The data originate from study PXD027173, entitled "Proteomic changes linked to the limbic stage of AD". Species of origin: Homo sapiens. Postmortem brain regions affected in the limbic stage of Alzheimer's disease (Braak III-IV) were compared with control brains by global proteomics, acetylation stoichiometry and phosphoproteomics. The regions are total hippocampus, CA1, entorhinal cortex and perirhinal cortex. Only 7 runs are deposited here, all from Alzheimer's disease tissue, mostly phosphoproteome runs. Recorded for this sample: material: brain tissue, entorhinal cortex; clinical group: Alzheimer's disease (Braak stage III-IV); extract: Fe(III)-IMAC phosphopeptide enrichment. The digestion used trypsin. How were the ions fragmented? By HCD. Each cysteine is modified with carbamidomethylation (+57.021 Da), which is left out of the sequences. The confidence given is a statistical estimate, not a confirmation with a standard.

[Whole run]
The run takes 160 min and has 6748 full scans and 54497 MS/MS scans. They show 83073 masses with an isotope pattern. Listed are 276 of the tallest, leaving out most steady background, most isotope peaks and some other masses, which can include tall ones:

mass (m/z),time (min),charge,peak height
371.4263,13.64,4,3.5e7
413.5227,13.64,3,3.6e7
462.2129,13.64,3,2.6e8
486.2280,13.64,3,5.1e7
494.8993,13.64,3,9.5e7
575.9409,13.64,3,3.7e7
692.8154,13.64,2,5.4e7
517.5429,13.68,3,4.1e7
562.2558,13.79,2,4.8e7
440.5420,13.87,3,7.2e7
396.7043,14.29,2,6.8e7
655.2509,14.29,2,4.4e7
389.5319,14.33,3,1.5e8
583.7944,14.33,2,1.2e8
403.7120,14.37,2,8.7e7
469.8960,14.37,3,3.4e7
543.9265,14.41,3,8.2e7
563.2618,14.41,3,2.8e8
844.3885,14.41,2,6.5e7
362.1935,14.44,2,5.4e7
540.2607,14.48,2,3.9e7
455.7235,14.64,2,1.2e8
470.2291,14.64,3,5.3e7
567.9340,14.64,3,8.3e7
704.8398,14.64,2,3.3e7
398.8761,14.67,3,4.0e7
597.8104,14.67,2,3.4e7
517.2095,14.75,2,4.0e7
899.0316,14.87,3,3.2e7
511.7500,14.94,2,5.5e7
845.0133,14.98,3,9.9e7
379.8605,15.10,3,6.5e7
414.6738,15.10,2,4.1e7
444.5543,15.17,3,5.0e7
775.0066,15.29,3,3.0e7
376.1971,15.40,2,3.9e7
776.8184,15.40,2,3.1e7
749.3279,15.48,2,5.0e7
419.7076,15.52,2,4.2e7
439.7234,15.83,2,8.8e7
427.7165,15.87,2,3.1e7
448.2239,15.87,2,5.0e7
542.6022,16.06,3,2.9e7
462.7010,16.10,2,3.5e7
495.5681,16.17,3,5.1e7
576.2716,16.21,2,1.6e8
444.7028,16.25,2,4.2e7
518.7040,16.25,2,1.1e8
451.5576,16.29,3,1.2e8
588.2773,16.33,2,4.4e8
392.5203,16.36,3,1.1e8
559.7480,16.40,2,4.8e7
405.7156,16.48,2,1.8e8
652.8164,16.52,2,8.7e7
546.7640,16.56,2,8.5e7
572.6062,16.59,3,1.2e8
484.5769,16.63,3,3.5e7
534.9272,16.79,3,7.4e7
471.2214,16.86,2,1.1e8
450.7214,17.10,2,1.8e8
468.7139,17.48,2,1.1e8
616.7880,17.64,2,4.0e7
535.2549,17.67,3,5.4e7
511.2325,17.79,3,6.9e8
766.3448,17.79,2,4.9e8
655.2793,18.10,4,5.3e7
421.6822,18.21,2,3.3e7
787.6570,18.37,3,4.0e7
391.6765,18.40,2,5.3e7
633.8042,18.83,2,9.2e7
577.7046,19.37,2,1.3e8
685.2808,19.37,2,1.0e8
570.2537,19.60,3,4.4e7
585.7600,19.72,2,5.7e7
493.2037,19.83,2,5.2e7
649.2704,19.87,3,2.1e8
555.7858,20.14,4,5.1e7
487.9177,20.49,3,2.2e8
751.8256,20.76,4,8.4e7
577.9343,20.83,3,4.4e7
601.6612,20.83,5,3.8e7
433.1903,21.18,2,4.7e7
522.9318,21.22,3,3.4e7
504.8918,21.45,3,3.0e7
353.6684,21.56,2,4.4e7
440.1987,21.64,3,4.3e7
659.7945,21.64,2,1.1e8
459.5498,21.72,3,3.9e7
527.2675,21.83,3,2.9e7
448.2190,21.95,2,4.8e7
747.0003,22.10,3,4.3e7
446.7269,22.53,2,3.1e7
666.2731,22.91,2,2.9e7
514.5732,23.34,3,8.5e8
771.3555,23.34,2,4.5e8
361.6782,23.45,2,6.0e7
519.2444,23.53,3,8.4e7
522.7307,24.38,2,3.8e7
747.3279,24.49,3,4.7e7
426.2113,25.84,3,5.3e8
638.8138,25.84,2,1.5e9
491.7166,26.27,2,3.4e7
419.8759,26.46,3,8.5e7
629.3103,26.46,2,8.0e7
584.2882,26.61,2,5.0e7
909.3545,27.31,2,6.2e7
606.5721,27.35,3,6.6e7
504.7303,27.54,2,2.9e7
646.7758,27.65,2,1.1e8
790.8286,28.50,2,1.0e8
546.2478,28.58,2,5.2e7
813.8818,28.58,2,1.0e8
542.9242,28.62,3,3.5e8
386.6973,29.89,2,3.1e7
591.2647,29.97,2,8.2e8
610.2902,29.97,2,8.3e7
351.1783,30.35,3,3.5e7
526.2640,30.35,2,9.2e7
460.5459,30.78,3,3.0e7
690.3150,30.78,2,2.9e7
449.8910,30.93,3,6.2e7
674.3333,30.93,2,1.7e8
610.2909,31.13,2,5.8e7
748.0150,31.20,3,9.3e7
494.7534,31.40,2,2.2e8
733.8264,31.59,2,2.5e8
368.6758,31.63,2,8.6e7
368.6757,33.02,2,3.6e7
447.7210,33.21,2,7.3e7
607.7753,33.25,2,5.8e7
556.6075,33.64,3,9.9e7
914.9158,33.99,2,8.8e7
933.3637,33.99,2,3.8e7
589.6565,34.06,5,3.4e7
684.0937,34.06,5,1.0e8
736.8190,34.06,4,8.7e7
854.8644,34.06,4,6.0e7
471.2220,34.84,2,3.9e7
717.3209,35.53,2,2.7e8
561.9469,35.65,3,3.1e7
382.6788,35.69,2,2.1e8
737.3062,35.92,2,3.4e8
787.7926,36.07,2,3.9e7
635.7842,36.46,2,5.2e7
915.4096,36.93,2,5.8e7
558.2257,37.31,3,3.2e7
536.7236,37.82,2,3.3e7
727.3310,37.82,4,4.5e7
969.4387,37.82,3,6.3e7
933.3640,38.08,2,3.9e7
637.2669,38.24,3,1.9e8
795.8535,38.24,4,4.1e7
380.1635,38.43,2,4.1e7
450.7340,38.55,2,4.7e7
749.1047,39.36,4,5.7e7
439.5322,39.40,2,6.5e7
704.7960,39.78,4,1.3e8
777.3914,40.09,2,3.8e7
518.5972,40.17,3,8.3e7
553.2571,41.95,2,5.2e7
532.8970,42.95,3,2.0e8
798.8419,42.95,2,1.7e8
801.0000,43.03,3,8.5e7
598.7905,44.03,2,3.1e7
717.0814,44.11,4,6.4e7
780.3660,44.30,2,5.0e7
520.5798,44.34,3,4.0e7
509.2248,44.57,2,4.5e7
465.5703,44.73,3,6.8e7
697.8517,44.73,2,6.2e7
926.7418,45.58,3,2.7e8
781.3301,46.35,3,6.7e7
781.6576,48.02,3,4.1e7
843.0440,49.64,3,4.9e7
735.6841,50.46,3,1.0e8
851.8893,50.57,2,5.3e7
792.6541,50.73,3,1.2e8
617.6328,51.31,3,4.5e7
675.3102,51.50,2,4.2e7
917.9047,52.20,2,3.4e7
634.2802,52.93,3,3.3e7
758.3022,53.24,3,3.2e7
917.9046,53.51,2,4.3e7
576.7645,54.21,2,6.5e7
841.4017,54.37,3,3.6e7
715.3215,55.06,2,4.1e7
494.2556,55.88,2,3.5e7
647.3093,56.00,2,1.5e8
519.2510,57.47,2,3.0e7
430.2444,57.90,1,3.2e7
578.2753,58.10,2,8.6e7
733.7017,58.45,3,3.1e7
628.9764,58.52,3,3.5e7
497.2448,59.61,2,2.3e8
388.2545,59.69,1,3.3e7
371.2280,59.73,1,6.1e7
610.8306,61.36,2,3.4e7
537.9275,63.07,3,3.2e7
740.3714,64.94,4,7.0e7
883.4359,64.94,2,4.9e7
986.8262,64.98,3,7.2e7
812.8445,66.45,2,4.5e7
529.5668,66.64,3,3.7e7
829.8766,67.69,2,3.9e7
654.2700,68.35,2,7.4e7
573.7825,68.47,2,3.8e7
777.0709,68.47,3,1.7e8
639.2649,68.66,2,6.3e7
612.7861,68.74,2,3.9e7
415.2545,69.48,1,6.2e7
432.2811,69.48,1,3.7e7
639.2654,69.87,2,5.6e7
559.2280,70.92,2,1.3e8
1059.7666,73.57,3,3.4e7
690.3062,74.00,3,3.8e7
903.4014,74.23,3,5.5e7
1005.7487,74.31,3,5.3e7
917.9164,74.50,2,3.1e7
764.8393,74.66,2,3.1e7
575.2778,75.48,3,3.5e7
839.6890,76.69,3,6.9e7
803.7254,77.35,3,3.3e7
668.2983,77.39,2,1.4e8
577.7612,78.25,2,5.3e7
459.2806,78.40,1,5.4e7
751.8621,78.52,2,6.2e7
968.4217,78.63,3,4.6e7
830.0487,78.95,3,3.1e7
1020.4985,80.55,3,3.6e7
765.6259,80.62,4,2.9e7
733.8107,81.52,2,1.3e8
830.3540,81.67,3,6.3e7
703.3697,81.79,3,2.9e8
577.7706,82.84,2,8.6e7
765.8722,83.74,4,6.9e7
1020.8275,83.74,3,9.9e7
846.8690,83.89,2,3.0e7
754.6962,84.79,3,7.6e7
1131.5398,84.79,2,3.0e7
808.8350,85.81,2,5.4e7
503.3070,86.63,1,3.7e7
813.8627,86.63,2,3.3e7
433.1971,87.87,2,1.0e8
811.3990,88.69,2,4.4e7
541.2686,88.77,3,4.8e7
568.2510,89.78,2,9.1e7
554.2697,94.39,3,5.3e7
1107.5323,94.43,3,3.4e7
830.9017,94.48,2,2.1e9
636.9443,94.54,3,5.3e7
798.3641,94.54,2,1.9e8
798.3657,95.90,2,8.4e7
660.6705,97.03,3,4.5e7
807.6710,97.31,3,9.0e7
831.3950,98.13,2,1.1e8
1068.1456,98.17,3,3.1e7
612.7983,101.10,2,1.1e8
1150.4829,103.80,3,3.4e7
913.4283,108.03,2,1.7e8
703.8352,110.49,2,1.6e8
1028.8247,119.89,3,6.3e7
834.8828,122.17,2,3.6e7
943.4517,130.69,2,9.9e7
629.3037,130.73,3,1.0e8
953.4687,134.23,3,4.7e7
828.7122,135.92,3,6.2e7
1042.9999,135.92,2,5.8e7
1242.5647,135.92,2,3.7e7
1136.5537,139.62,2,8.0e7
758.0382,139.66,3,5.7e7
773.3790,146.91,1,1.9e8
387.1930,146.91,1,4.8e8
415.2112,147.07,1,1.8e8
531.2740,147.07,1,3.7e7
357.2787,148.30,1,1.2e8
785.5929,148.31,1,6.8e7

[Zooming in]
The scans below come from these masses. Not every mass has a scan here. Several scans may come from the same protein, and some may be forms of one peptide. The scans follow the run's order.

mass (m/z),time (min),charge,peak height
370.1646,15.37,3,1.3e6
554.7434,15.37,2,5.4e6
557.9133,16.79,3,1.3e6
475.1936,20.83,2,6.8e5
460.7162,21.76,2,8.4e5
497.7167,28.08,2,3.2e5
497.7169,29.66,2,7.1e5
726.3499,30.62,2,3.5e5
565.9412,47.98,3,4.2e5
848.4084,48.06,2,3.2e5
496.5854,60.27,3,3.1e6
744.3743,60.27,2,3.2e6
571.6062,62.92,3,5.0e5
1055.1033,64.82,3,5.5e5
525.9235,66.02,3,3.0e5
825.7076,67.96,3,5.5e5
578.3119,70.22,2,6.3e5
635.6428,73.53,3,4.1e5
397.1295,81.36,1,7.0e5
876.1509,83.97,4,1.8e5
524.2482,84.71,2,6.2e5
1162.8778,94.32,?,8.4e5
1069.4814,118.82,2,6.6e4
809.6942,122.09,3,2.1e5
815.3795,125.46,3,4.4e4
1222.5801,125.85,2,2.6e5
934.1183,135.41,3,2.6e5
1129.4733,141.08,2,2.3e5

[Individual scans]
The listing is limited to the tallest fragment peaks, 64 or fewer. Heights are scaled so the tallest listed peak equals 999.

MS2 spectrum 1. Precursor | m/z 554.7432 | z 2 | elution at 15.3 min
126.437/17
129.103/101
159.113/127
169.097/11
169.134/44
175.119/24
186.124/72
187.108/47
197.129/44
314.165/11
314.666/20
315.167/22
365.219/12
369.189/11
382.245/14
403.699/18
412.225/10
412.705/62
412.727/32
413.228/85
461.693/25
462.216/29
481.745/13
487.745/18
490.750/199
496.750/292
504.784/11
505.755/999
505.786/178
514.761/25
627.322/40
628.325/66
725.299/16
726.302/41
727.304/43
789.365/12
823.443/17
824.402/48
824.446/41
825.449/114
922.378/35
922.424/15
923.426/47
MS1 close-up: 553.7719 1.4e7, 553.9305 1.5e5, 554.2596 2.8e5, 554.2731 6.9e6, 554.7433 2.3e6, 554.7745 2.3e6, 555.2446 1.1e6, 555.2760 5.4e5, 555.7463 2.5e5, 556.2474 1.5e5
Fragment ions: 175.12: y(1) +R | 922.38: y(7) | 461.69: y(7)++ | 187.11: b(2) +SV | 369.19: y(6)-H3PO4++ | 824.40: y(7)-H3PO4 | 412.71: y(7)-H3PO4++ | 169.10: b(2)-H2O | 159.11: a(2) | 505.76: parent-H3PO4++
Possible peptides: {"SVSSS[+79.9663]SYRR": "35%", "SVSSSS[+79.9663]YRR": "30%", "SVSS[+79.9663]SSYRR": "20%"}

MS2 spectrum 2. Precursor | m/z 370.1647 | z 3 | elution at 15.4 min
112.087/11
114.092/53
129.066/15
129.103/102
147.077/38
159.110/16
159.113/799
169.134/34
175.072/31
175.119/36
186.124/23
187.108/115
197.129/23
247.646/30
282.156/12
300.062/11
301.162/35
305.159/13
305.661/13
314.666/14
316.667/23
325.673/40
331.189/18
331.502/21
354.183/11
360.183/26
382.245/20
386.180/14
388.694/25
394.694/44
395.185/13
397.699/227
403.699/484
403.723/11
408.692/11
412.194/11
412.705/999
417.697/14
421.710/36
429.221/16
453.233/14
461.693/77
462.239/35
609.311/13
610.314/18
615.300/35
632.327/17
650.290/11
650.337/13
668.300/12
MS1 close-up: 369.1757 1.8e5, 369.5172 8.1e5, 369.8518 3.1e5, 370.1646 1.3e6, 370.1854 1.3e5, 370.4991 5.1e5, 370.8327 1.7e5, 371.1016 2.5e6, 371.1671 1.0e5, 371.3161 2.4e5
Fragment ions: 175.12: y(1) +R | 247.65: y(3)++ +YR | 461.69: y(7)++ | 187.11: b(2) +SV | 282.16: y(4)-H3PO4++ | 650.34: y(5)-H3PO4 | 325.67: y(5)-H3PO4++ | 412.71: y(7)-H3PO4++ | 462.24: y(8)-H3PO4++ | 159.11: a(2) | 147.08: internal-SS-CO | 175.07: internal-SS | 112.09: imm. R-NH3
Possible peptides: {"SVSSSS[+79.9663]YRR": "85%", "SVSSS[+79.9663]SYRR": "10%"}

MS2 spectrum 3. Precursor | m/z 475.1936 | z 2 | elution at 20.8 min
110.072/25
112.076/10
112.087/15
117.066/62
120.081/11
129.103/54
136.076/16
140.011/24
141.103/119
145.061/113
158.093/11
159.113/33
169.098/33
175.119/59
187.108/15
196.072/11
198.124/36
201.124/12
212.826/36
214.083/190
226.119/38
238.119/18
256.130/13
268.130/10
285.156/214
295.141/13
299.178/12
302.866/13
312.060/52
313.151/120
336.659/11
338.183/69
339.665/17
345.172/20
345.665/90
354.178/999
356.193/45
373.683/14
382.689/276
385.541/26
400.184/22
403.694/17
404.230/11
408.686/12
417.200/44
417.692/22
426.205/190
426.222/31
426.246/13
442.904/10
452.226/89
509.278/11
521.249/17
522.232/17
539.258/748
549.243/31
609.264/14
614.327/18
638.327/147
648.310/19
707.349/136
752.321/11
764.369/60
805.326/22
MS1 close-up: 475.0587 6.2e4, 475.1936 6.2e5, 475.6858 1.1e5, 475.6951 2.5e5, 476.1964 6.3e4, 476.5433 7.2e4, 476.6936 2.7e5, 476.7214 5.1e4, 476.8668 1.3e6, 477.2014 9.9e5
Fragment ions: 175.12: y(1) +R | 338.18: y(2) +Y | 452.23: y(3) +N | 539.26: y(4) +S | 638.33: y(5) +V | 805.33: y(6) +S[+79.9663] | 145.06: b(2) +SG | 312.06: b(3) +S[+79.9663] | 158.09: y(1)-NH3 | 521.25: y(4)-H2O | 522.23: y(4)-NH3 | 707.35: y(6)-H3PO4 | 354.18: y(6)-H3PO4++ | 764.37: y(7)-H3PO4 | 382.69: y(7)-H3PO4++ | 214.08: b(3)-H3PO4 | 313.15: b(4)-H3PO4 | 400.18: b(5)-H3PO4 | 117.07: a(2) | 426.21: parent-H3PO4++ | 159.11: internal-VS-CO | 169.10: internal-VS-H2O | 187.11: internal-VS | 112.09: imm. R-NH3 | 136.08: imm. Y
Possible peptides: {"SGS[+79.9663]VSNYR": "99%"}

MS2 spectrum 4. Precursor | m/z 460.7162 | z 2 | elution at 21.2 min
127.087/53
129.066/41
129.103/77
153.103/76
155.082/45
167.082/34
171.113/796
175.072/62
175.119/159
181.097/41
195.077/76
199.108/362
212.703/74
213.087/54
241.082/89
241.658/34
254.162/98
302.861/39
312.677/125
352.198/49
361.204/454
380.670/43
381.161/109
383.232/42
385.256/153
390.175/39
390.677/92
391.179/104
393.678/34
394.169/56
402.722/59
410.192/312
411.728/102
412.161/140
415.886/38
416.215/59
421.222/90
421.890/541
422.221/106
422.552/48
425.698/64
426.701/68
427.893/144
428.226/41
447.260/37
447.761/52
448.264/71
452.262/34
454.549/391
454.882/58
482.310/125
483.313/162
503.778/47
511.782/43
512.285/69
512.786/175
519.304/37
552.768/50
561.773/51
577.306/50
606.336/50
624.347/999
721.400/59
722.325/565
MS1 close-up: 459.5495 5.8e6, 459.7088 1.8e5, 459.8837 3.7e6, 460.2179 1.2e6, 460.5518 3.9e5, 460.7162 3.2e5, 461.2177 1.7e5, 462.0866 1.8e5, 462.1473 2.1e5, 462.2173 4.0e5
Fragment ions: 722.33: y(6) | 410.19: y(7)++ +P | 199.11: b(2) +TP | 452.26: b(4) +PR | 175.07: y(2)-H3PO4 | 624.35: y(6)-H3PO4 | 312.68: y(6)-H3PO4++ | 721.40: y(7)-H3PO4 | 361.20: y(7)-H3PO4++ | 181.10: b(2)-H2O | 171.11: a(2) | 411.73: parent-H3PO4++ | 254.16: internal-PR | 448.26: internal-PPRP
Possible peptides: {"TPPRPVS[+79.9663]S": "85%", "TPPRPVSS[+79.9663]": "15%"}

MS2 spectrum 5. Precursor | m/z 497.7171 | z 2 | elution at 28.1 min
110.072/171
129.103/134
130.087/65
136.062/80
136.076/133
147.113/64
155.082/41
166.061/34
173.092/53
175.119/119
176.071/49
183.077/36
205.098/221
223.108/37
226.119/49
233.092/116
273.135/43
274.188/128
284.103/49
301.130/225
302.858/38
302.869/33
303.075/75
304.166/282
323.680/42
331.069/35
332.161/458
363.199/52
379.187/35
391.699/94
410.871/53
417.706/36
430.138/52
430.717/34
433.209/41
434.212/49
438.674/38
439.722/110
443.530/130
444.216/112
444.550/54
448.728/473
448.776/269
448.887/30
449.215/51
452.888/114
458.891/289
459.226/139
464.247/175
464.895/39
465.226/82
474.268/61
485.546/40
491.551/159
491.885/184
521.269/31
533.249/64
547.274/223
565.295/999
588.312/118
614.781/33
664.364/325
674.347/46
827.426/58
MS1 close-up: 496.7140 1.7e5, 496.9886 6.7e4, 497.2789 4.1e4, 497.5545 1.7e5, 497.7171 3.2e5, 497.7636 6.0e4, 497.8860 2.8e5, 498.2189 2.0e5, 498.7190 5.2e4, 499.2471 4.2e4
Fragment ions: 175.12: y(1) +R | 363.20: y(3) +ST | 464.25: y(4) +T | 565.30: y(5) +T | 664.36: y(6) +V | 827.43: y(7) +Y | 331.07: b(2) +S[+79.9663]Y | 430.14: b(3) +V | 323.68: y(6)-H2O++ | 233.09: b(2)-H3PO4 | 332.16: b(3)-H3PO4 | 433.21: b(4)-H3PO4 | 303.08: a(2) | 448.73: parent-H3PO4++ | 136.08: imm. Y
Possible peptides: {"S[+79.9663]YVTTSTR": "99%"}

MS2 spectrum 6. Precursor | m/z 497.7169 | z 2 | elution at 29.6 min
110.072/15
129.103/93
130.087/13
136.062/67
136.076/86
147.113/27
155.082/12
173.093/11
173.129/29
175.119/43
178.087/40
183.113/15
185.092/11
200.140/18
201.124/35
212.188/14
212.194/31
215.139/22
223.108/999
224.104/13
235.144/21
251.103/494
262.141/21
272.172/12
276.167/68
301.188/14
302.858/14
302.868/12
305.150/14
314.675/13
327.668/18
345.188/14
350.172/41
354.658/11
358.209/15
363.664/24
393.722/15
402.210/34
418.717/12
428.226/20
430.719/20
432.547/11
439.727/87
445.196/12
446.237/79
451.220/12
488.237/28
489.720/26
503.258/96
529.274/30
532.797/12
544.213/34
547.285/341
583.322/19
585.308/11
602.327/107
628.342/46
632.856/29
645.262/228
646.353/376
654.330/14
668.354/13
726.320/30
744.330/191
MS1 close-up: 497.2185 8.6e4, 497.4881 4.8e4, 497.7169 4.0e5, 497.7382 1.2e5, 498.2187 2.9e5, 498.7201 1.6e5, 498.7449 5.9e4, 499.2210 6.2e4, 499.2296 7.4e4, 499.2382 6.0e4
Fragment ions: 175.12: y(1) +R | 276.17: y(2) +T | 544.21: y(4) +TS[+79.9663] | 645.26: y(5) +T | 744.33: y(6) +V | 251.10: b(2) +SY | 350.17: b(3) +V | 451.22: b(4) +T | 345.19: y(3)-H3PO4 | 446.24: y(4)-H3PO4 | 547.29: y(5)-H3PO4 | 646.35: y(6)-H3PO4 | 726.32: y(6)-H2O | 363.66: y(6)-H2O++ | 445.20: y(7)-H2O++ | 223.11: a(2) | 173.13: internal-VT-CO | 183.11: internal-VT-H2O | 201.12: internal-VT | 136.08: imm. Y
Possible peptides: {"SYVTTS[+79.9663]TR": "75%", "SYVTT[+79.9663]STR": "20%"}

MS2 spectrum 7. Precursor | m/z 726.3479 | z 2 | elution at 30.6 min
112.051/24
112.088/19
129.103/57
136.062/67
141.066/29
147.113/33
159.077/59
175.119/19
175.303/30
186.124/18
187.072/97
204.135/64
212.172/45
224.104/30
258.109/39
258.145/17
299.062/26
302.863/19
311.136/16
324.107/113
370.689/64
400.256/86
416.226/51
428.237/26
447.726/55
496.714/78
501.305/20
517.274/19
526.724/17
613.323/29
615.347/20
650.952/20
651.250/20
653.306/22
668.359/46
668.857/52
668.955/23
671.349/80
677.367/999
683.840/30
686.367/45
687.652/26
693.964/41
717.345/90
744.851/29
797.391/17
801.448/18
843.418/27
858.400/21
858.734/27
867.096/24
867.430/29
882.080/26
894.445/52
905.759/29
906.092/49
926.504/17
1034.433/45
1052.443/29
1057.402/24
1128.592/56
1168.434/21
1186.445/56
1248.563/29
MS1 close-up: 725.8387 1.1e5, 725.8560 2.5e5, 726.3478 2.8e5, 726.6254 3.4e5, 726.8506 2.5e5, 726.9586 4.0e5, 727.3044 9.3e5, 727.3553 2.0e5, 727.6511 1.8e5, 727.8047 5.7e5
Fragment ions: 147.11: y(1) +K | 204.14: y(2) +G | 400.26: y(4) +PV | 501.31: y(5) +T | 615.35: y(6) +N | 801.45: y(8) +SV | 1128.59: y(11) +PTE | 324.11: b(2) +RS[+79.9663] | 651.25: b(5) +PTE | 1052.44: b(9) | 526.72: b(9)++ | 1248.56: b(11) +PV | 129.10: y(1)-H2O | 186.12: y(2)-H2O | 1034.43: b(9)-H2O | 677.37: parent-H3PO4++ | 717.35: parent-H2O++ | 112.09: imm. R-NH3
Possible peptides: {"RS[+79.9663]PTESVNTPVGK": "99%"}

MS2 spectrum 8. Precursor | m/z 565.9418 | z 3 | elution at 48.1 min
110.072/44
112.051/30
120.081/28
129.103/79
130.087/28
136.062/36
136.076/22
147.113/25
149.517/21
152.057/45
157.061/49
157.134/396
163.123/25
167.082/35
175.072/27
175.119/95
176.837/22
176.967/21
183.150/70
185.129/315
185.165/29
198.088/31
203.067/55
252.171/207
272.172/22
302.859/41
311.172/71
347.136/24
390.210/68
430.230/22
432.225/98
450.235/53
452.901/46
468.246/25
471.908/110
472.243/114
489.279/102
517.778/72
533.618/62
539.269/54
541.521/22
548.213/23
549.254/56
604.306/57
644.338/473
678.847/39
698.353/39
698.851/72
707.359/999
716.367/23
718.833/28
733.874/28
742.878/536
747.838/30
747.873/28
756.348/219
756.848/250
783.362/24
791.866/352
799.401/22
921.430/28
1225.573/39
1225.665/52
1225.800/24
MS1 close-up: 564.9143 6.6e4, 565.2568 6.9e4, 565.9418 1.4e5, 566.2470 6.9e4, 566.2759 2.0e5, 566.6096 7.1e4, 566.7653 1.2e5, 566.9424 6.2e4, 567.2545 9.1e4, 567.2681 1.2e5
Fragment ions: 175.12: y(1) +R | 390.21: y(3) +SQ | 489.28: y(4) +V | 604.31: y(5) +D | 921.43: y(8) +TSE | 539.27: y(9)++ +R | 644.34: y(11)++ +PI | 756.35: y(13)++ +GS[+79.9663] | 791.87: y(14)++ +A | 185.13: b(2) +LA | 678.85: y(12)-H3PO4++ | 718.83: y(12)-H2O++ | 707.36: y(13)-H3PO4++ | 747.84: y(13)-NH3++ | 742.88: y(14)-H3PO4++ | 311.17: b(4)-H3PO4 | 157.13: a(2) | 756.85: y(13)++ isotope
Possible peptides: {"LAGS[+79.9663]PIRTSEDVSQR": "99%"}

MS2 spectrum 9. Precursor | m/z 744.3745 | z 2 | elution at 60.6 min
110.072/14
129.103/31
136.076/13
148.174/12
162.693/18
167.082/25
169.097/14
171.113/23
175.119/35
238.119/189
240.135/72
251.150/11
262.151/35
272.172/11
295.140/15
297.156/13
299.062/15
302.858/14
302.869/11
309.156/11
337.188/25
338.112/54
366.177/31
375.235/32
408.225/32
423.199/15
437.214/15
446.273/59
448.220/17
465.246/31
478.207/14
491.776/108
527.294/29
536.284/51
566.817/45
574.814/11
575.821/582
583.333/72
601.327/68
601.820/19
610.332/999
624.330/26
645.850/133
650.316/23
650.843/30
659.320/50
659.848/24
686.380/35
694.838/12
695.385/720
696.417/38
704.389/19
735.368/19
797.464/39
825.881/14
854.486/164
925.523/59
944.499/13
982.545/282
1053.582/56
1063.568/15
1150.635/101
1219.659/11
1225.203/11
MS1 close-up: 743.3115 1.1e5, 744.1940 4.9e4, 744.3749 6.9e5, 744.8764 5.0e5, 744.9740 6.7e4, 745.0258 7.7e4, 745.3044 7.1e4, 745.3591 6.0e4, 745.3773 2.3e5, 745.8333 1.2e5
Fragment ions: 175.12: y(1) +R | 262.15: y(2) +S | 375.24: y(3) +L | 446.27: y(4) +A | 583.33: y(5) +H | 696.42: y(6) +L | 797.46: y(7) +T | 854.49: y(8) +G | 925.52: y(9) +A | 982.55: y(10) +G | 491.78: y(10)++ | 1053.58: y(11) +A | 527.29: y(11)++ | 1150.64: y(12) +P | 575.82: y(12)++ | 659.32: y(13)++ +S[+79.9663] | 694.84: y(14)++ +A | 171.11: b(2) +VA | 338.11: b(3) +S[+79.9663] | 566.82: y(12)-H2O++ | 1219.66: y(13)-H3PO4 | 610.33: y(13)-H3PO4++ | 650.32: y(13)-H2O++ | 645.85: y(14)-H3PO4++ | 240.14: b(3)-H3PO4 | 337.19: b(4)-H3PO4 | 408.23: b(5)-H3PO4 | 465.25: b(6)-H3PO4 | 536.28: b(7)-H3PO4 | 944.50: b(11)-H3PO4 | 695.39: parent-H3PO4++ | 735.37: parent-H2O++ | 169.10: internal-PA | 251.15: internal-LH | 297.16: internal-PAGA | 110.07: imm. H
Possible peptides: {"VAS[+79.9663]PAGAGTLHALSR": "99%"}

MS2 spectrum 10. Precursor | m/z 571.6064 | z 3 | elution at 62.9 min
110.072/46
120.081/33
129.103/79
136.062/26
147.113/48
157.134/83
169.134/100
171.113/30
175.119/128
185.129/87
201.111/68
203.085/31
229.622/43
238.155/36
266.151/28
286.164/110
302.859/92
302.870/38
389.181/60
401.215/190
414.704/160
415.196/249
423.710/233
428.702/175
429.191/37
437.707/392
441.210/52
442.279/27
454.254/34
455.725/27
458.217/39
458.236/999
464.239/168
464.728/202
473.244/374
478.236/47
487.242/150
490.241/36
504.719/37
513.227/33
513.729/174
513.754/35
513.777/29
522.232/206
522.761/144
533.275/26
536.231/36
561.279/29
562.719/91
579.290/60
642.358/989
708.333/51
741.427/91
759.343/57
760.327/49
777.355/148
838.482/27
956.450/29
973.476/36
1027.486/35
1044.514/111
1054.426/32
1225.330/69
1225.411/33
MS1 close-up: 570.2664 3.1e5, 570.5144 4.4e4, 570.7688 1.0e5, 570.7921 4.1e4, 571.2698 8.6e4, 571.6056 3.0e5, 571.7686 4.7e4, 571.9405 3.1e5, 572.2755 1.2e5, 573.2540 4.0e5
Fragment ions: 175.12: y(1) +R | 401.22: y(3) +PE | 201.11: y(3)++ | 458.24: y(4) +G | 229.62: y(4)++ | 286.16: y(5)++ +L | 642.36: y(6) +A | 741.43: y(7) +V | 838.48: y(8) +P | 579.29: b(5) | 708.33: b(6) +E | 536.23: b(9)++ +S[+79.9663]PV | 441.21: y(4)-NH3 | 454.25: y(9)-H3PO4++ | 490.24: b(4)-H2O | 561.28: b(5)-H2O | 777.36: b(7)-H3PO4 | 389.18: b(7)-H3PO4++ | 437.71: b(8)-H3PO4++ | 973.48: b(9)-H3PO4 | 1054.43: b(9)-NH3 | 487.24: b(9)-H3PO4++ | 1044.51: b(10)-H3PO4 | 522.76: b(10)-H3PO4++ | 157.13: internal-LA-CO | 171.11: internal-VA | 185.13: internal-LA | 110.07: imm. H
Possible peptides: {"QEHLAES[+79.9663]PVALGPER": "99%"}

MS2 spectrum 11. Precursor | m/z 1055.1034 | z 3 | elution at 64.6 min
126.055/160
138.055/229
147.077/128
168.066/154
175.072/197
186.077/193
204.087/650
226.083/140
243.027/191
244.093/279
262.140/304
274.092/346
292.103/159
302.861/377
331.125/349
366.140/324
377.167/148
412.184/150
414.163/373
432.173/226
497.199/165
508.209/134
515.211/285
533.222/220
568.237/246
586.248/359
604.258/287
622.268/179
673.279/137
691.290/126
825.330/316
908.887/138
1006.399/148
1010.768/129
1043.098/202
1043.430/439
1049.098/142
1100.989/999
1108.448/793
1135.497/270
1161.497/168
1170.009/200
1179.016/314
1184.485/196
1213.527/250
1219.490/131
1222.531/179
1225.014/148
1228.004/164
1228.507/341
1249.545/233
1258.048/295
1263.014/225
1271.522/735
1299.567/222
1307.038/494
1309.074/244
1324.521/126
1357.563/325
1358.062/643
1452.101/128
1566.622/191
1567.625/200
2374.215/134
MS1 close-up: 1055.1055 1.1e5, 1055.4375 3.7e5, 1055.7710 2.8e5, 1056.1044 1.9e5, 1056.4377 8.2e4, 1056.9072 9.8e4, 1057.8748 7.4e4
Fragment ions: 262.14: y(2) +DK | 377.17: y(3) +D | 508.21: y(4) +M | 825.33: y(7) +STE | 1108.45: y(10) +PAD | 1324.52: y(12) +SE | 1566.62: y(15) +GAN | 908.89: y(17)++ +IH | 1100.99: y(21)++ | 1184.49: y(22)++ +S[+79.9663] | 1228.00: y(23)++ +S | 1271.52: y(24)++ +S | 1307.04: y(25)++ +A | 1357.56: y(26)++ +T | 175.07: b(2) +SS | 622.27: b(7) | 497.20: y(9)-H2O++ | 1219.49: y(11)-H2O | 1135.50: y(22)-H3PO4++ | 1179.02: y(23)-H3PO4++ | 1222.53: y(24)-H3PO4++ | 1263.01: y(24)-NH3++ | 1258.05: y(25)-H3PO4++ | 244.09: b(3)-H2O | 331.13: b(4)-H2O | 432.17: b(5)-H2O | 533.22: b(6)-H2O | 604.26: b(7)-H2O | 691.29: b(8)-H2O | 147.08: a(2) | 1049.10: parent-H2O+++ | 1228.51: y(23)++ isotope | 1358.06: y(26)++ isotope | 1567.63: y(15) isotope
Possible peptides: {"SSSSTTASSS[+79.9663]PSTVIHGANSEPADSTEMDDK": "98%"}

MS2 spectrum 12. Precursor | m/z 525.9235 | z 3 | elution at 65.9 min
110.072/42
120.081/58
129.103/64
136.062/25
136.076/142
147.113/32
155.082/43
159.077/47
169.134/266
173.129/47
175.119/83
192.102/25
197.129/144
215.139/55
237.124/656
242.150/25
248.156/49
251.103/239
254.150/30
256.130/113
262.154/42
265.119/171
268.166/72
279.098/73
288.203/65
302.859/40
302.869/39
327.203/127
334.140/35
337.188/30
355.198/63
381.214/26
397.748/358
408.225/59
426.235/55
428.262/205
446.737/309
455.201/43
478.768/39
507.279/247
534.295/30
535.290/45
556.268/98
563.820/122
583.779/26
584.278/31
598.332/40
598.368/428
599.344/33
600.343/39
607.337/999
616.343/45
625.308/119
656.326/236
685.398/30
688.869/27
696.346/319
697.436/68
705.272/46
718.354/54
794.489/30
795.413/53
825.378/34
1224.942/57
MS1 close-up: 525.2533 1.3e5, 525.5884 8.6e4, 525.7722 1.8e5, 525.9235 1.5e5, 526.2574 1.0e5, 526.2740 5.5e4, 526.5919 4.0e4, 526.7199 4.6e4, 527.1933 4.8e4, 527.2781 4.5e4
Fragment ions: 175.12: y(1) +R | 262.15: y(2) +S | 556.27: y(10)++ | 656.33: y(12)++ +SL | 265.12: b(2) +TY | 478.77: y(9)-H3PO4++ | 507.28: y(10)-H3PO4++ | 563.82: y(11)-H3PO4++ | 607.34: y(12)-H3PO4++ | 688.87: y(13)-H3PO4++ | 334.14: b(3)-H2O | 237.12: a(2) | 428.26: internal-SALR | 136.08: imm. Y
Possible peptides: {"TYSLGSALRPS[+79.9663]TSR": "40%", "TYSLGS[+79.9663]ALRPSTSR": "25%", "TYSLGSALRPST[+79.9663]SR": "20%", "TYSLGSALRPSTS[+79.9663]R": "5%"}

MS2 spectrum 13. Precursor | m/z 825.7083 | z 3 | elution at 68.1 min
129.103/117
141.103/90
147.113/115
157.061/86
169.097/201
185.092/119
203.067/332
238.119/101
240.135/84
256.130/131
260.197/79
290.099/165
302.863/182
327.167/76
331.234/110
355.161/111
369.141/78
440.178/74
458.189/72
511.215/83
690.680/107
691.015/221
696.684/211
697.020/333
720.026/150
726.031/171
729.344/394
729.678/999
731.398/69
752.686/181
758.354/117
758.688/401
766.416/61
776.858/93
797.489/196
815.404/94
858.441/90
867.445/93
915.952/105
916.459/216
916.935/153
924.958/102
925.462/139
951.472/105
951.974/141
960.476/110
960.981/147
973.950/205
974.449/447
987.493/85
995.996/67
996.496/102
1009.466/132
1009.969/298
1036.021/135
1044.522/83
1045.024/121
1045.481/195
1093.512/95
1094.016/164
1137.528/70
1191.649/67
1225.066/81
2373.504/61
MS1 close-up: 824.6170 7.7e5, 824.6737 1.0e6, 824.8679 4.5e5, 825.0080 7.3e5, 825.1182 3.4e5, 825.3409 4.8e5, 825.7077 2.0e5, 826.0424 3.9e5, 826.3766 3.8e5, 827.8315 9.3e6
Fragment ions: 147.11: y(1) +K | 260.20: y(2) +I | 331.23: y(3) +A | 797.49: y(7) | 1191.65: y(10) +HEQ | 815.40: y(14)++ | 973.95: y(17)++ +DSD | 1009.47: y(18)++ +A | 1093.51: y(20)++ +PA | 729.34: y(20)+++ | 758.35: y(21)+++ +S | 203.07: b(2) +SD | 290.10: b(3) +S | 458.19: b(5) +PA | 129.10: y(1)-H2O | 766.42: y(14)-H3PO4++ | 867.45: y(16)-H3PO4++ | 924.96: y(17)-H3PO4++ | 960.48: y(18)-H3PO4++ | 996.00: y(19)-H3PO4++ | 1044.52: y(20)-H3PO4++ | 369.14: b(4)-H2O | 440.18: b(5)-H2O | 511.22: b(6)-H2O | 238.12: internal-SPA-H2O | 240.14: internal-PAA | 256.13: internal-SPA | 327.17: internal-SPAA | 355.16: internal-EQP | 729.68: y(20)+++ isotope | 925.46: y(17)-H3PO4++ isotope | 960.98: y(18)-H3PO4++ isotope | 974.45: y(17)++ isotope | 996.50: y(19)-H3PO4++ isotope | 1009.97: y(18)++ isotope | 1045.02: y(20)-H3PO4++ isotope | 1094.02: y(20)++ isotope
Possible peptides: {"SDSPAADSDASS[+79.9663]LHEQPQQIAIK": "50%", "SDSPAADSDAS[+79.9663]SLHEQPQQIAIK": "45%"}

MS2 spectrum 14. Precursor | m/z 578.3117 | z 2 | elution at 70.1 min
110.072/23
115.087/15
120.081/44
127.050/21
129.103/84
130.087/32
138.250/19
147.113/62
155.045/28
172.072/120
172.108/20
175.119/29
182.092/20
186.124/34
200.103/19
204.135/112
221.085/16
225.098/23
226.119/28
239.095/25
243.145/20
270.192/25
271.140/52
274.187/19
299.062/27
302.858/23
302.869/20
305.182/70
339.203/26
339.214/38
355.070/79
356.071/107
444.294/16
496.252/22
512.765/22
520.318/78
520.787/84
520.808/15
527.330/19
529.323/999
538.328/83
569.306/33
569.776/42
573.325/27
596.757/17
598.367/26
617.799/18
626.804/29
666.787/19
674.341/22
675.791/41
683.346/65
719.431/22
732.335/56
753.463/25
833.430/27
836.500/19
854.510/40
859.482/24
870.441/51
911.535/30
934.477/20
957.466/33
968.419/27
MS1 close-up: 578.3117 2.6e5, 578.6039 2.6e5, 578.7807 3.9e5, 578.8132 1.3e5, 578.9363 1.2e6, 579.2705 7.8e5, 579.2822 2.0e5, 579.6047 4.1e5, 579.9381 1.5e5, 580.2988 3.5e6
Fragment ions: 147.11: y(1) +K | 204.14: y(2) +G | 305.18: y(3) +T | 719.43: y(7) | 270.19: b(2) +RL | 129.10: y(1)-H2O | 130.09: y(1)-NH3 | 186.12: y(2)-H2O | 339.21: b(3)-H3PO4 | 753.46: b(7)-H3PO4 | 833.43: b(7)-H2O | 854.51: b(8)-H3PO4 | 934.48: b(8)-H2O | 911.54: b(9)-H3PO4 | 496.25: b(9)-H2O++ | 529.32: parent-H3PO4++ | 569.31: parent-H2O++
Possible peptides: {"RLS[+79.9663]ITSLTGK": "95%"}

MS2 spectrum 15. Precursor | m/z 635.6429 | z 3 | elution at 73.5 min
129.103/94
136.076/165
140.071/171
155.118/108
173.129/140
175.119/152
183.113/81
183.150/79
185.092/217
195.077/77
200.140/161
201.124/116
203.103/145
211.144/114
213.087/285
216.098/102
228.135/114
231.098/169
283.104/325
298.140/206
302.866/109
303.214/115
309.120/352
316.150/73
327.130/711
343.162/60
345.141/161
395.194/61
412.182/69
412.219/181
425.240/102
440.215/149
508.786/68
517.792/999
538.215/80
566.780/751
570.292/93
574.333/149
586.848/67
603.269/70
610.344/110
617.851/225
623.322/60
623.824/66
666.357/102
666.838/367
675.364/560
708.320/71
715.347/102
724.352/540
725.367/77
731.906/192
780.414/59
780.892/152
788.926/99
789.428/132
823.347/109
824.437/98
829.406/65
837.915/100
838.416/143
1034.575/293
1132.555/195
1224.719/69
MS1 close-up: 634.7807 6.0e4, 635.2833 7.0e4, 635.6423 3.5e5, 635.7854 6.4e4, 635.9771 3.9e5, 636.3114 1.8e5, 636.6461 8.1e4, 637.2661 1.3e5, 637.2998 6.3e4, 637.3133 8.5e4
Fragment ions: 175.12: y(1) +R | 303.21: y(2) +K | 708.32: y(5) +THS[+79.9663] | 823.35: y(6) +D | 1132.56: y(9) +PLV | 566.78: y(9)++ | 623.32: y(10)++ +L | 666.84: y(11)++ +S | 724.35: y(12)++ +D | 780.89: y(13)++ +L | 837.92: y(14)++ +N | 231.10: b(2) +ET | 345.14: b(3) +N | 610.34: y(5)-H3PO4 | 725.37: y(6)-H3PO4 | 824.44: y(7)-H3PO4 | 1034.58: y(9)-H3PO4 | 517.79: y(9)-H3PO4++ | 574.33: y(10)-H3PO4++ | 617.85: y(11)-H3PO4++ | 675.36: y(12)-H3PO4++ | 715.35: y(12)-H2O++ | 731.91: y(13)-H3PO4++ | 788.93: y(14)-H3PO4++ | 829.41: y(14)-NH3++ | 213.09: b(2)-H2O | 327.13: b(3)-H2O | 440.22: b(4)-H2O | 203.10: a(2) | 173.13: internal-SL-CO | 183.11: internal-SL-H2O | 183.15: internal-LP-CO | 200.14: internal-NL-CO | 201.12: internal-SL | 211.14: internal-LP | 216.10: internal-TN | 228.14: internal-NL | 298.14: internal-LDS-H2O | 316.15: internal-LDS | 343.16: internal-NLD | 425.24: internal-PLVD | 623.82: y(10)++ isotope | 789.43: y(14)-H3PO4++ isotope | 838.42: y(14)++ isotope
Possible peptides: {"ETNLDSLPLVDTHS[+79.9663]KR": "70%", "ETNLDSLPLVDT[+79.9663]HSKR": "25%"}

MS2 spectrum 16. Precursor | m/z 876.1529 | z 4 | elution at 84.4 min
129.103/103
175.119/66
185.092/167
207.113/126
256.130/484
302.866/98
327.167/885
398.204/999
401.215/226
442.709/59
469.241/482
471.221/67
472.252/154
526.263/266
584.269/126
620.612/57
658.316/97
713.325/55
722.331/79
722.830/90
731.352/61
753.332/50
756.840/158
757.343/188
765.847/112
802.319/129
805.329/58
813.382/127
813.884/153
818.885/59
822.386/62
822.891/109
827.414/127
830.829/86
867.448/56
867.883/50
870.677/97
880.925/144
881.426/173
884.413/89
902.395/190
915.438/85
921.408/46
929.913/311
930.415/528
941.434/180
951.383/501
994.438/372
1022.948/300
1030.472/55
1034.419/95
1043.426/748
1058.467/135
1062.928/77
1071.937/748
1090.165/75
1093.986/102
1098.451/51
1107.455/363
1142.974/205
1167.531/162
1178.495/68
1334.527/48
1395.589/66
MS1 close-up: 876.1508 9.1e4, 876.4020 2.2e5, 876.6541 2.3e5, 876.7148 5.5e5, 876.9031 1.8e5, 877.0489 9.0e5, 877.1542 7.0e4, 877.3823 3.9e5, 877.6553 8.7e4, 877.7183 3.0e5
Fragment ions: 175.12: y(1) +R | 731.35: y(6) | 915.44: y(8) +PS | 929.91: y(17)++ | 722.33: b(14)++ | 765.85: b(15)++ +S | 822.39: b(16)++ +L | 1178.50: y(10)-NH3 | 880.93: y(17)-H3PO4++ | 921.41: y(17)-NH3++ | 713.33: b(14)-H2O++ | 756.84: b(15)-H2O++ | 813.38: b(16)-H2O++ | 207.11: a(2) | 722.83: b(14)++ isotope | 757.34: b(15)-H2O++ isotope | 813.88: b(16)-H2O++ isotope | 822.89: b(16)++ isotope | 881.43: y(17)-H3PO4++ isotope | 930.42: y(17)++ isotope
Possible peptides: {"SFSSGLHHSLSSSESLPGSPTHSLS[+79.9663]PSPTTPCR": "40%", "SFSSGLHHSLSSSESLPGS[+79.9663]PTHSLSPSPTTPCR": "10%", "SFSSGLHHSLSSSESLPGSPTHS[+79.9663]LSPSPTTPCR": "5%"}

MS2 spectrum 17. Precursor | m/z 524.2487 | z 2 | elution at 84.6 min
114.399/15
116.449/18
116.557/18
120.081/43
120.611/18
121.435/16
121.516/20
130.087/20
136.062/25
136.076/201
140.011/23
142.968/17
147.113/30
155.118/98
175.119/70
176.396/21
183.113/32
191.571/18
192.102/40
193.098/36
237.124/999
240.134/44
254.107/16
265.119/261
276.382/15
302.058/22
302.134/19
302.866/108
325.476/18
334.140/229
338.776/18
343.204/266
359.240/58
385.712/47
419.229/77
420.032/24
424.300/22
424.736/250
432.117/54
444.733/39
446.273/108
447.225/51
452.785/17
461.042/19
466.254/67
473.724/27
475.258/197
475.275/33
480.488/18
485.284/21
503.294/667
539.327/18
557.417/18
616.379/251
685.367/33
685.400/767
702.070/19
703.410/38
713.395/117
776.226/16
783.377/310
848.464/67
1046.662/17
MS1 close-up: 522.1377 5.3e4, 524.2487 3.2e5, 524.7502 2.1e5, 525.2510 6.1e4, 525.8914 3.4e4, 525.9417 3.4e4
Fragment ions: 175.12: y(1) +R | 359.24: y(3) +AL | 446.27: y(4) +S | 503.29: y(5) +G | 616.38: y(6) +L | 783.38: y(7) +S[+79.9663] | 473.72: y(8)++ +Y | 265.12: b(2) +TY | 432.12: b(3) +S[+79.9663] | 485.28: y(5)-H2O | 685.40: y(7)-H3PO4 | 343.20: y(7)-H3PO4++ | 848.46: y(8)-H3PO4 | 424.74: y(8)-H3PO4++ | 334.14: b(3)-H3PO4 | 447.23: b(4)-H3PO4 | 237.12: a(2) | 475.26: parent-H3PO4++ | 136.08: imm. Y
Possible peptides: {"TYS[+79.9663]LGSALR": "99%"}

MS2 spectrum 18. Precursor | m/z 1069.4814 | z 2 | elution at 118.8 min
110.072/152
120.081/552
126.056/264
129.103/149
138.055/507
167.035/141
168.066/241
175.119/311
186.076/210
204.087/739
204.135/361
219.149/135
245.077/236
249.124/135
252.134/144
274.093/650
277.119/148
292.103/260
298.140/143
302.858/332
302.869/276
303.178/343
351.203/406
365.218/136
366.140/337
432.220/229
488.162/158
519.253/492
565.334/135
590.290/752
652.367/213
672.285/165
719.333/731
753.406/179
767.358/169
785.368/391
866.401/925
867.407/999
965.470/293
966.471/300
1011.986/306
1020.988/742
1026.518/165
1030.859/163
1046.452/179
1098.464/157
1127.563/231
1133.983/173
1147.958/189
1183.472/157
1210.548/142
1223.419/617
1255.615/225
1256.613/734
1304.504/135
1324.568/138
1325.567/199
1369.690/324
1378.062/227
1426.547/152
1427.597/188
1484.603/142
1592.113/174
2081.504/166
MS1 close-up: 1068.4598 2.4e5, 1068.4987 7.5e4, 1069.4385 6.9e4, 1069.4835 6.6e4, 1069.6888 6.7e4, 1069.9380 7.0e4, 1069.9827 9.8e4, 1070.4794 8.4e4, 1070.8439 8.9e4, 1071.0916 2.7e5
Fragment ions: 204.14: y(2) +GK | 351.20: y(3) +F | 565.33: y(5) +TI | 652.37: y(6) +S | 1255.62: y(12) | 129.10: y(1)-H2O | 672.29: b(7)-H3PO4 | 785.37: b(8)-H3PO4 | 120.08: imm. F
Possible peptides: {"GTLS[+79.9663]DSEIETNSATSTIFGK": "50%", "GTLSDS[+79.9663]EIETNSATSTIFGK": "25%", "GT[+79.9663]LSDSEIETNSATSTIFGK": "15%"}

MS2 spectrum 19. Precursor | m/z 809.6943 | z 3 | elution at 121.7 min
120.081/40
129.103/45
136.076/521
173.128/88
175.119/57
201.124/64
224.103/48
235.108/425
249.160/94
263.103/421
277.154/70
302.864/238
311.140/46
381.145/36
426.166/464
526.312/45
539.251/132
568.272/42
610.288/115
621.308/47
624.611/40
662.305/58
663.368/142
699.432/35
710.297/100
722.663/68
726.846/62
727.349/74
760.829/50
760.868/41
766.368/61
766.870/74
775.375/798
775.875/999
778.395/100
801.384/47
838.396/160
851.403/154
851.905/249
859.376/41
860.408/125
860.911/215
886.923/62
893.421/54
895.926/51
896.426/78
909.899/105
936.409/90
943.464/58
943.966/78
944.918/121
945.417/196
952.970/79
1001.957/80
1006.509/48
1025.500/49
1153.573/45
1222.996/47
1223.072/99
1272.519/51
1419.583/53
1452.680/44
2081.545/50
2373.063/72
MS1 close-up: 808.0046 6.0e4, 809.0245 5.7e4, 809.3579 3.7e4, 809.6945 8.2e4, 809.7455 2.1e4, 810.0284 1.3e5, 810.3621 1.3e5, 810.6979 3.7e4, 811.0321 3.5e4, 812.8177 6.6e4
Fragment ions: 175.12: y(1) +R | 526.31: y(4) +HLT | 663.37: y(5) +H | 778.40: y(6) +D | 893.42: y(7) +D | 1006.51: y(8) +L | 1153.57: y(9) +F | 1452.68: y(12) +PDS | 726.85: y(12)++ | 775.38: y(13)++ +P | 944.92: y(16)++ +ATS[+79.9663] | 263.10: b(2) +DF | 426.17: b(3) +Y | 539.25: b(4) +L | 610.29: b(5) +A | 766.37: y(13)-H2O++ | 860.41: y(15)-H3PO4++ | 895.93: y(16)-H3PO4++ | 936.41: y(16)-NH3++ | 235.11: a(2) | 249.16: internal-YL-CO | 277.15: internal-YL | 311.14: internal-FY | 120.08: imm. F | 136.08: imm. Y | 727.35: y(12)++ isotope | 766.87: y(13)-H2O++ isotope | 775.88: y(13)++ isotope | 860.91: y(15)-H3PO4++ isotope | 896.43: y(16)-H3PO4++ isotope | 945.42: y(16)++ isotope
Possible peptides: {"DFYLATS[+79.9663]PPDSFLDDHHLTR": "90%", "DFYLAT[+79.9663]SPPDSFLDDHHLTR": "5%"}

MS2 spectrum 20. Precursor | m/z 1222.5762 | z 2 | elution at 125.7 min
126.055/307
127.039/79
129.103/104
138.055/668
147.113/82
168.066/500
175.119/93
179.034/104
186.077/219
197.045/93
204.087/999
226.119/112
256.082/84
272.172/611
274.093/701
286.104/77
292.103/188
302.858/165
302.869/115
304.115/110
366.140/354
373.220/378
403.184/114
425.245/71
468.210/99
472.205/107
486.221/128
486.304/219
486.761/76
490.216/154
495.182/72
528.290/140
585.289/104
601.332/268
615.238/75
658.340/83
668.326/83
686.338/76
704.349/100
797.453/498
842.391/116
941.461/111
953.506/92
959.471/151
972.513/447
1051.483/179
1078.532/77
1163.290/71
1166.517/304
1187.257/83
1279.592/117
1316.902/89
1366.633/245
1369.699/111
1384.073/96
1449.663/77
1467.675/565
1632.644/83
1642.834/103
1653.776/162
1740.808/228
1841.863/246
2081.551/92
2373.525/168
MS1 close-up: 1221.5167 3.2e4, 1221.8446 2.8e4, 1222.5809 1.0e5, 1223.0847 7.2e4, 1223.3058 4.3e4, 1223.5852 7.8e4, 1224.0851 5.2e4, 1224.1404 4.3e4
Fragment ions: 175.12: y(1) +R | 272.17: y(2) +P | 373.22: y(3) +T | 486.30: y(4) +L | 601.33: y(5) +D | 797.45: y(7) +PV | 1051.48: y(9) +SS[+79.9663] | 1166.52: y(10) +D | 1279.59: y(11) +L | 1366.63: y(12) +S | 1467.68: y(13) +T | 1653.78: y(15) +SV | 1740.81: y(16) +S | 1841.86: y(17) +T | 304.12: b(3) +SSE | 403.18: b(4) +V | 490.22: b(5) +S | 704.35: b(7) +LT | 1078.53: b(11) | 953.51: y(9)-H3PO4 | 1369.70: y(13)-H3PO4 | 1449.66: y(13)-H2O | 1642.83: y(16)-H3PO4 | 286.10: b(3)-H2O | 472.21: b(5)-H2O | 585.29: b(6)-H2O | 686.34: b(7)-H2O | 959.47: b(10)-H2O
Possible peptides: {"SSEVSLTSSVTSLDSS[+79.9663]PVDLTPR": "80%", "SSEVSLTSSVTSLDS[+79.9663]SPVDLTPR": "20%"}

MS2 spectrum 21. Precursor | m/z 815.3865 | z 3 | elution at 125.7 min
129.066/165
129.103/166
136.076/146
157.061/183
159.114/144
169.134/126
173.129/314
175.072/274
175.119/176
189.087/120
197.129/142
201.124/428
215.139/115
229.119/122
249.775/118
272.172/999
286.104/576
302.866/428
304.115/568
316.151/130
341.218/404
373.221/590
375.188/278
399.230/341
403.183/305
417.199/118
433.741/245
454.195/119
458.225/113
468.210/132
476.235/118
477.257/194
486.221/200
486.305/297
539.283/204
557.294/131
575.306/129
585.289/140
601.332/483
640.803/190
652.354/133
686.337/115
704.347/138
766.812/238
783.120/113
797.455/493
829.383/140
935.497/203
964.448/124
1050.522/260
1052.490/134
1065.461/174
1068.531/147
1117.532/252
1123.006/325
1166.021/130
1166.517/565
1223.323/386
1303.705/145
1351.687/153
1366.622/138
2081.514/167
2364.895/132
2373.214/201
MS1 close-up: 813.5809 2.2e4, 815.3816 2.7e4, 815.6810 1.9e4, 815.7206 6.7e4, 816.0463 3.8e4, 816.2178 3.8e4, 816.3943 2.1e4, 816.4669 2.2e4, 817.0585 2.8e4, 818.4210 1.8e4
Fragment ions: 175.12: y(1) +R | 272.17: y(2) +P | 373.22: y(3) +T | 486.31: y(4) +L | 601.33: y(5) +D | 797.46: y(7) +PV | 399.23: y(7)++ | 964.45: y(8) +S[+79.9663] | 1166.52: y(10) +DS | 1366.62: y(12) +SL | 175.07: b(2) +SS | 304.12: b(3) +E | 403.18: b(4) +V | 704.35: b(7) +SLT | 433.74: y(8)-H3PO4++ | 477.26: y(9)-H3PO4++ | 1068.53: y(10)-H3PO4 | 157.06: b(2)-H2O | 286.10: b(3)-H2O | 585.29: b(6)-H2O | 686.34: b(7)-H2O | 375.19: a(4) | 169.13: internal-PV-CO | 173.13: internal-SL-CO | 189.09: internal-TS | 197.13: internal-PV | 201.12: internal-SL | 215.14: internal-LT | 229.12: internal-EV | 316.15: internal-SEV | 417.20: internal-TSLD
Possible peptides: {"SSEVSLTSSVTSLDSS[+79.9663]PVDLTPR": "98%"}

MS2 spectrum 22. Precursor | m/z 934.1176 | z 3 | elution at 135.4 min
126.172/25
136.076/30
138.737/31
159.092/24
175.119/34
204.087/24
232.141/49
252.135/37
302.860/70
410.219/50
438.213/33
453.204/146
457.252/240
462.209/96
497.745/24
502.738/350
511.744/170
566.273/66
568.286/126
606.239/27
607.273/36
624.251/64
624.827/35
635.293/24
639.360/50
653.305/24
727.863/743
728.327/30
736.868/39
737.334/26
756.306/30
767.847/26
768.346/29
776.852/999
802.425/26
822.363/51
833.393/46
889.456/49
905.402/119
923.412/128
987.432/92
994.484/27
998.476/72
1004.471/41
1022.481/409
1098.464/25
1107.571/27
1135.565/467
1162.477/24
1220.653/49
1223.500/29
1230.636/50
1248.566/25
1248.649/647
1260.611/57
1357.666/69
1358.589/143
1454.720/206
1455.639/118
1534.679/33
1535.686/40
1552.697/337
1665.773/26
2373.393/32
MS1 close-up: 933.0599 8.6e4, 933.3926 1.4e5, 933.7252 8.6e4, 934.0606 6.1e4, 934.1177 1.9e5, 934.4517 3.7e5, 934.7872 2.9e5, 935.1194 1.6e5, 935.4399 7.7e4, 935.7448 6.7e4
Fragment ions: none made
Possible peptides: unidentified

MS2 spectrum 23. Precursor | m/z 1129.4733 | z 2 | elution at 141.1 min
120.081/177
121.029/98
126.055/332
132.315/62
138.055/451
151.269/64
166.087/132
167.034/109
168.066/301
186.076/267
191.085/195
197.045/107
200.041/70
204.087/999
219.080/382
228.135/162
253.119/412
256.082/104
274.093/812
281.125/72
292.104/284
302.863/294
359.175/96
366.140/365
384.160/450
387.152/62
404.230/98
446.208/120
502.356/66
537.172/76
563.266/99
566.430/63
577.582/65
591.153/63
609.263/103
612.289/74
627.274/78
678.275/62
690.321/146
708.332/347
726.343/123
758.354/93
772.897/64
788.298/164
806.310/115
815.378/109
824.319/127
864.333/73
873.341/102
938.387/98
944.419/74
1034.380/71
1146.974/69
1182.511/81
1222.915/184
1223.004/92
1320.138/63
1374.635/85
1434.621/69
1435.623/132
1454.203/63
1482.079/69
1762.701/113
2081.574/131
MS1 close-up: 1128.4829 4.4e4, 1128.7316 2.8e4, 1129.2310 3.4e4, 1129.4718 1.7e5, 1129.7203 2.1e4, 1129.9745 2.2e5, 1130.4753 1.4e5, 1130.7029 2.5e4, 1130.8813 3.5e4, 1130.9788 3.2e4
Fragment ions: 166.09: y(1) +F | 253.12: y(2) +S | 384.16: y(3) +M | 758.35: y(7) | 815.38: y(8) +G | 944.42: y(9) +E | 1434.62: y(14) | 537.17: b(5) | 824.32: b(8) +STV | 627.27: b(7)-H3PO4 | 726.34: b(8)-H3PO4 | 806.31: b(8)-H2O | 120.08: imm. F
Possible peptides: {"ASS[+79.9663]PNSTVSNTSTEGFGGIMSF": "65%", "AS[+79.9663]SPNSTVSNTSTEGFGGIMSF": "15%", "ASSPNS[+79.9663]TVSNTSTEGFGGIMSF": "10%"}

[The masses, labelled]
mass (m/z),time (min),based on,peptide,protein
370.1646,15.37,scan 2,SVSSSS[+79.9663]YRR (site uncertain),VIM
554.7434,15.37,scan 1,SVSSS[+79.9663]SYRR (site uncertain),VIM
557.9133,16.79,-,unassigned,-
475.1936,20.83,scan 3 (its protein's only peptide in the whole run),SGS[+79.9663]VSNYR,PRKAA1 (rests on one peptide)
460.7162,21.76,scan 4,TPPRPVS[+79.9663]S (site uncertain),MADD
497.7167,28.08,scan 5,S[+79.9663]YVTTSTR,VIM
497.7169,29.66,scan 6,SYVTTS[+79.9663]TR (site uncertain),VIM
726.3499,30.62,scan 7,RS[+79.9663]PTESVNTPVGK,MADD
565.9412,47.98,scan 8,LAGS[+79.9663]PIRTSEDVSQR,MADD
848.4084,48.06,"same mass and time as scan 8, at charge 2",LAGS[+79.9663]PIRTSEDVSQR,MADD
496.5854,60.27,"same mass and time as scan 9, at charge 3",VAS[+79.9663]PAGAGTLHALSR,SMCR8
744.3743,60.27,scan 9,VAS[+79.9663]PAGAGTLHALSR,SMCR8
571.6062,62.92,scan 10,QEHLAES[+79.9663]PVALGPER,DENND5B
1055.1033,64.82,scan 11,SSSSTTASSS[+79.9663]PSTVIHGANSEPADSTEMDDK,MADD
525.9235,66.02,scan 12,TYSLGSALRPS[+79.9663]TSR (site uncertain),VIM
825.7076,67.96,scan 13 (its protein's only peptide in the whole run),SDSPAADSDASS[+79.9663]LHEQPQQIAIK (site uncertain),MFAP3L (rests on one peptide)
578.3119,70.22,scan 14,RLS[+79.9663]ITSLTGK,DENND5B
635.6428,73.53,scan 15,ETNLDSLPLVDTHS[+79.9663]KR (site uncertain),VIM
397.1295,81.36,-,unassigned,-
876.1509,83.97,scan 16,SFSSGLHHSLSSSESLPGSPTHSLS[+79.9663]PSPTTPCR (only a guess),"MAST3, if the peptide is right"
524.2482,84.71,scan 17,TYS[+79.9663]LGSALR,VIM
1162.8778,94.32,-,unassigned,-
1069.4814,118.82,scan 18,GTLS[+79.9663]DSEIETNSATSTIFGK (site uncertain),MADD
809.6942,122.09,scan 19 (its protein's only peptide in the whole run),DFYLATS[+79.9663]PPDSFLDDHHLTR (site uncertain),PRKAA1 (rests on one peptide)
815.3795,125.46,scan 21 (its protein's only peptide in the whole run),SSEVSLTSSVTSLDSS[+79.9663]PVDLTPR,PRKAA1 (rests on one peptide)
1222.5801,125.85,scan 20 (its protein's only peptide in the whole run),SSEVSLTSSVTSLDSS[+79.9663]PVDLTPR (site uncertain),PRKAA1 (rests on one peptide)
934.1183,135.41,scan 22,unassigned,-
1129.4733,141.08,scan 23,ASS[+79.9663]PNSTVSNTSTEGFGGIMSF (site uncertain),MADD

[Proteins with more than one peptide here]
- Scans 1, 2, 5, 6, 12, 15 and 17: 5 peptides of Vimentin (VIM, P08670). These scans cover residues 5-13, 29-50 and 425-440 of its 466 residues.
- Scans 3, 19, 20 and 21: 3 peptides of 5'-AMP-activated protein kinase catalytic subunit alpha-1 (PRKAA1, Q13131). These scans cover residues 350-369, 494-501 and 516-538 of its 559 residues.
- Scans 4, 7, 8, 11, 18 and 23: 6 peptides of MAP kinase-activating death domain protein (MADD, Q8WXG6). These scans cover residues 700-730, 828-849, 1058-1070, 1236-1255, 1267-1281 and 1640-1647 of its 1647 residues.
- Scans 10 and 14: 2 peptides of DENN domain-containing protein 5B (DENND5B, Q6ZUT9). These scans cover residues 816-830 and 1074-1083 of its 1274 residues.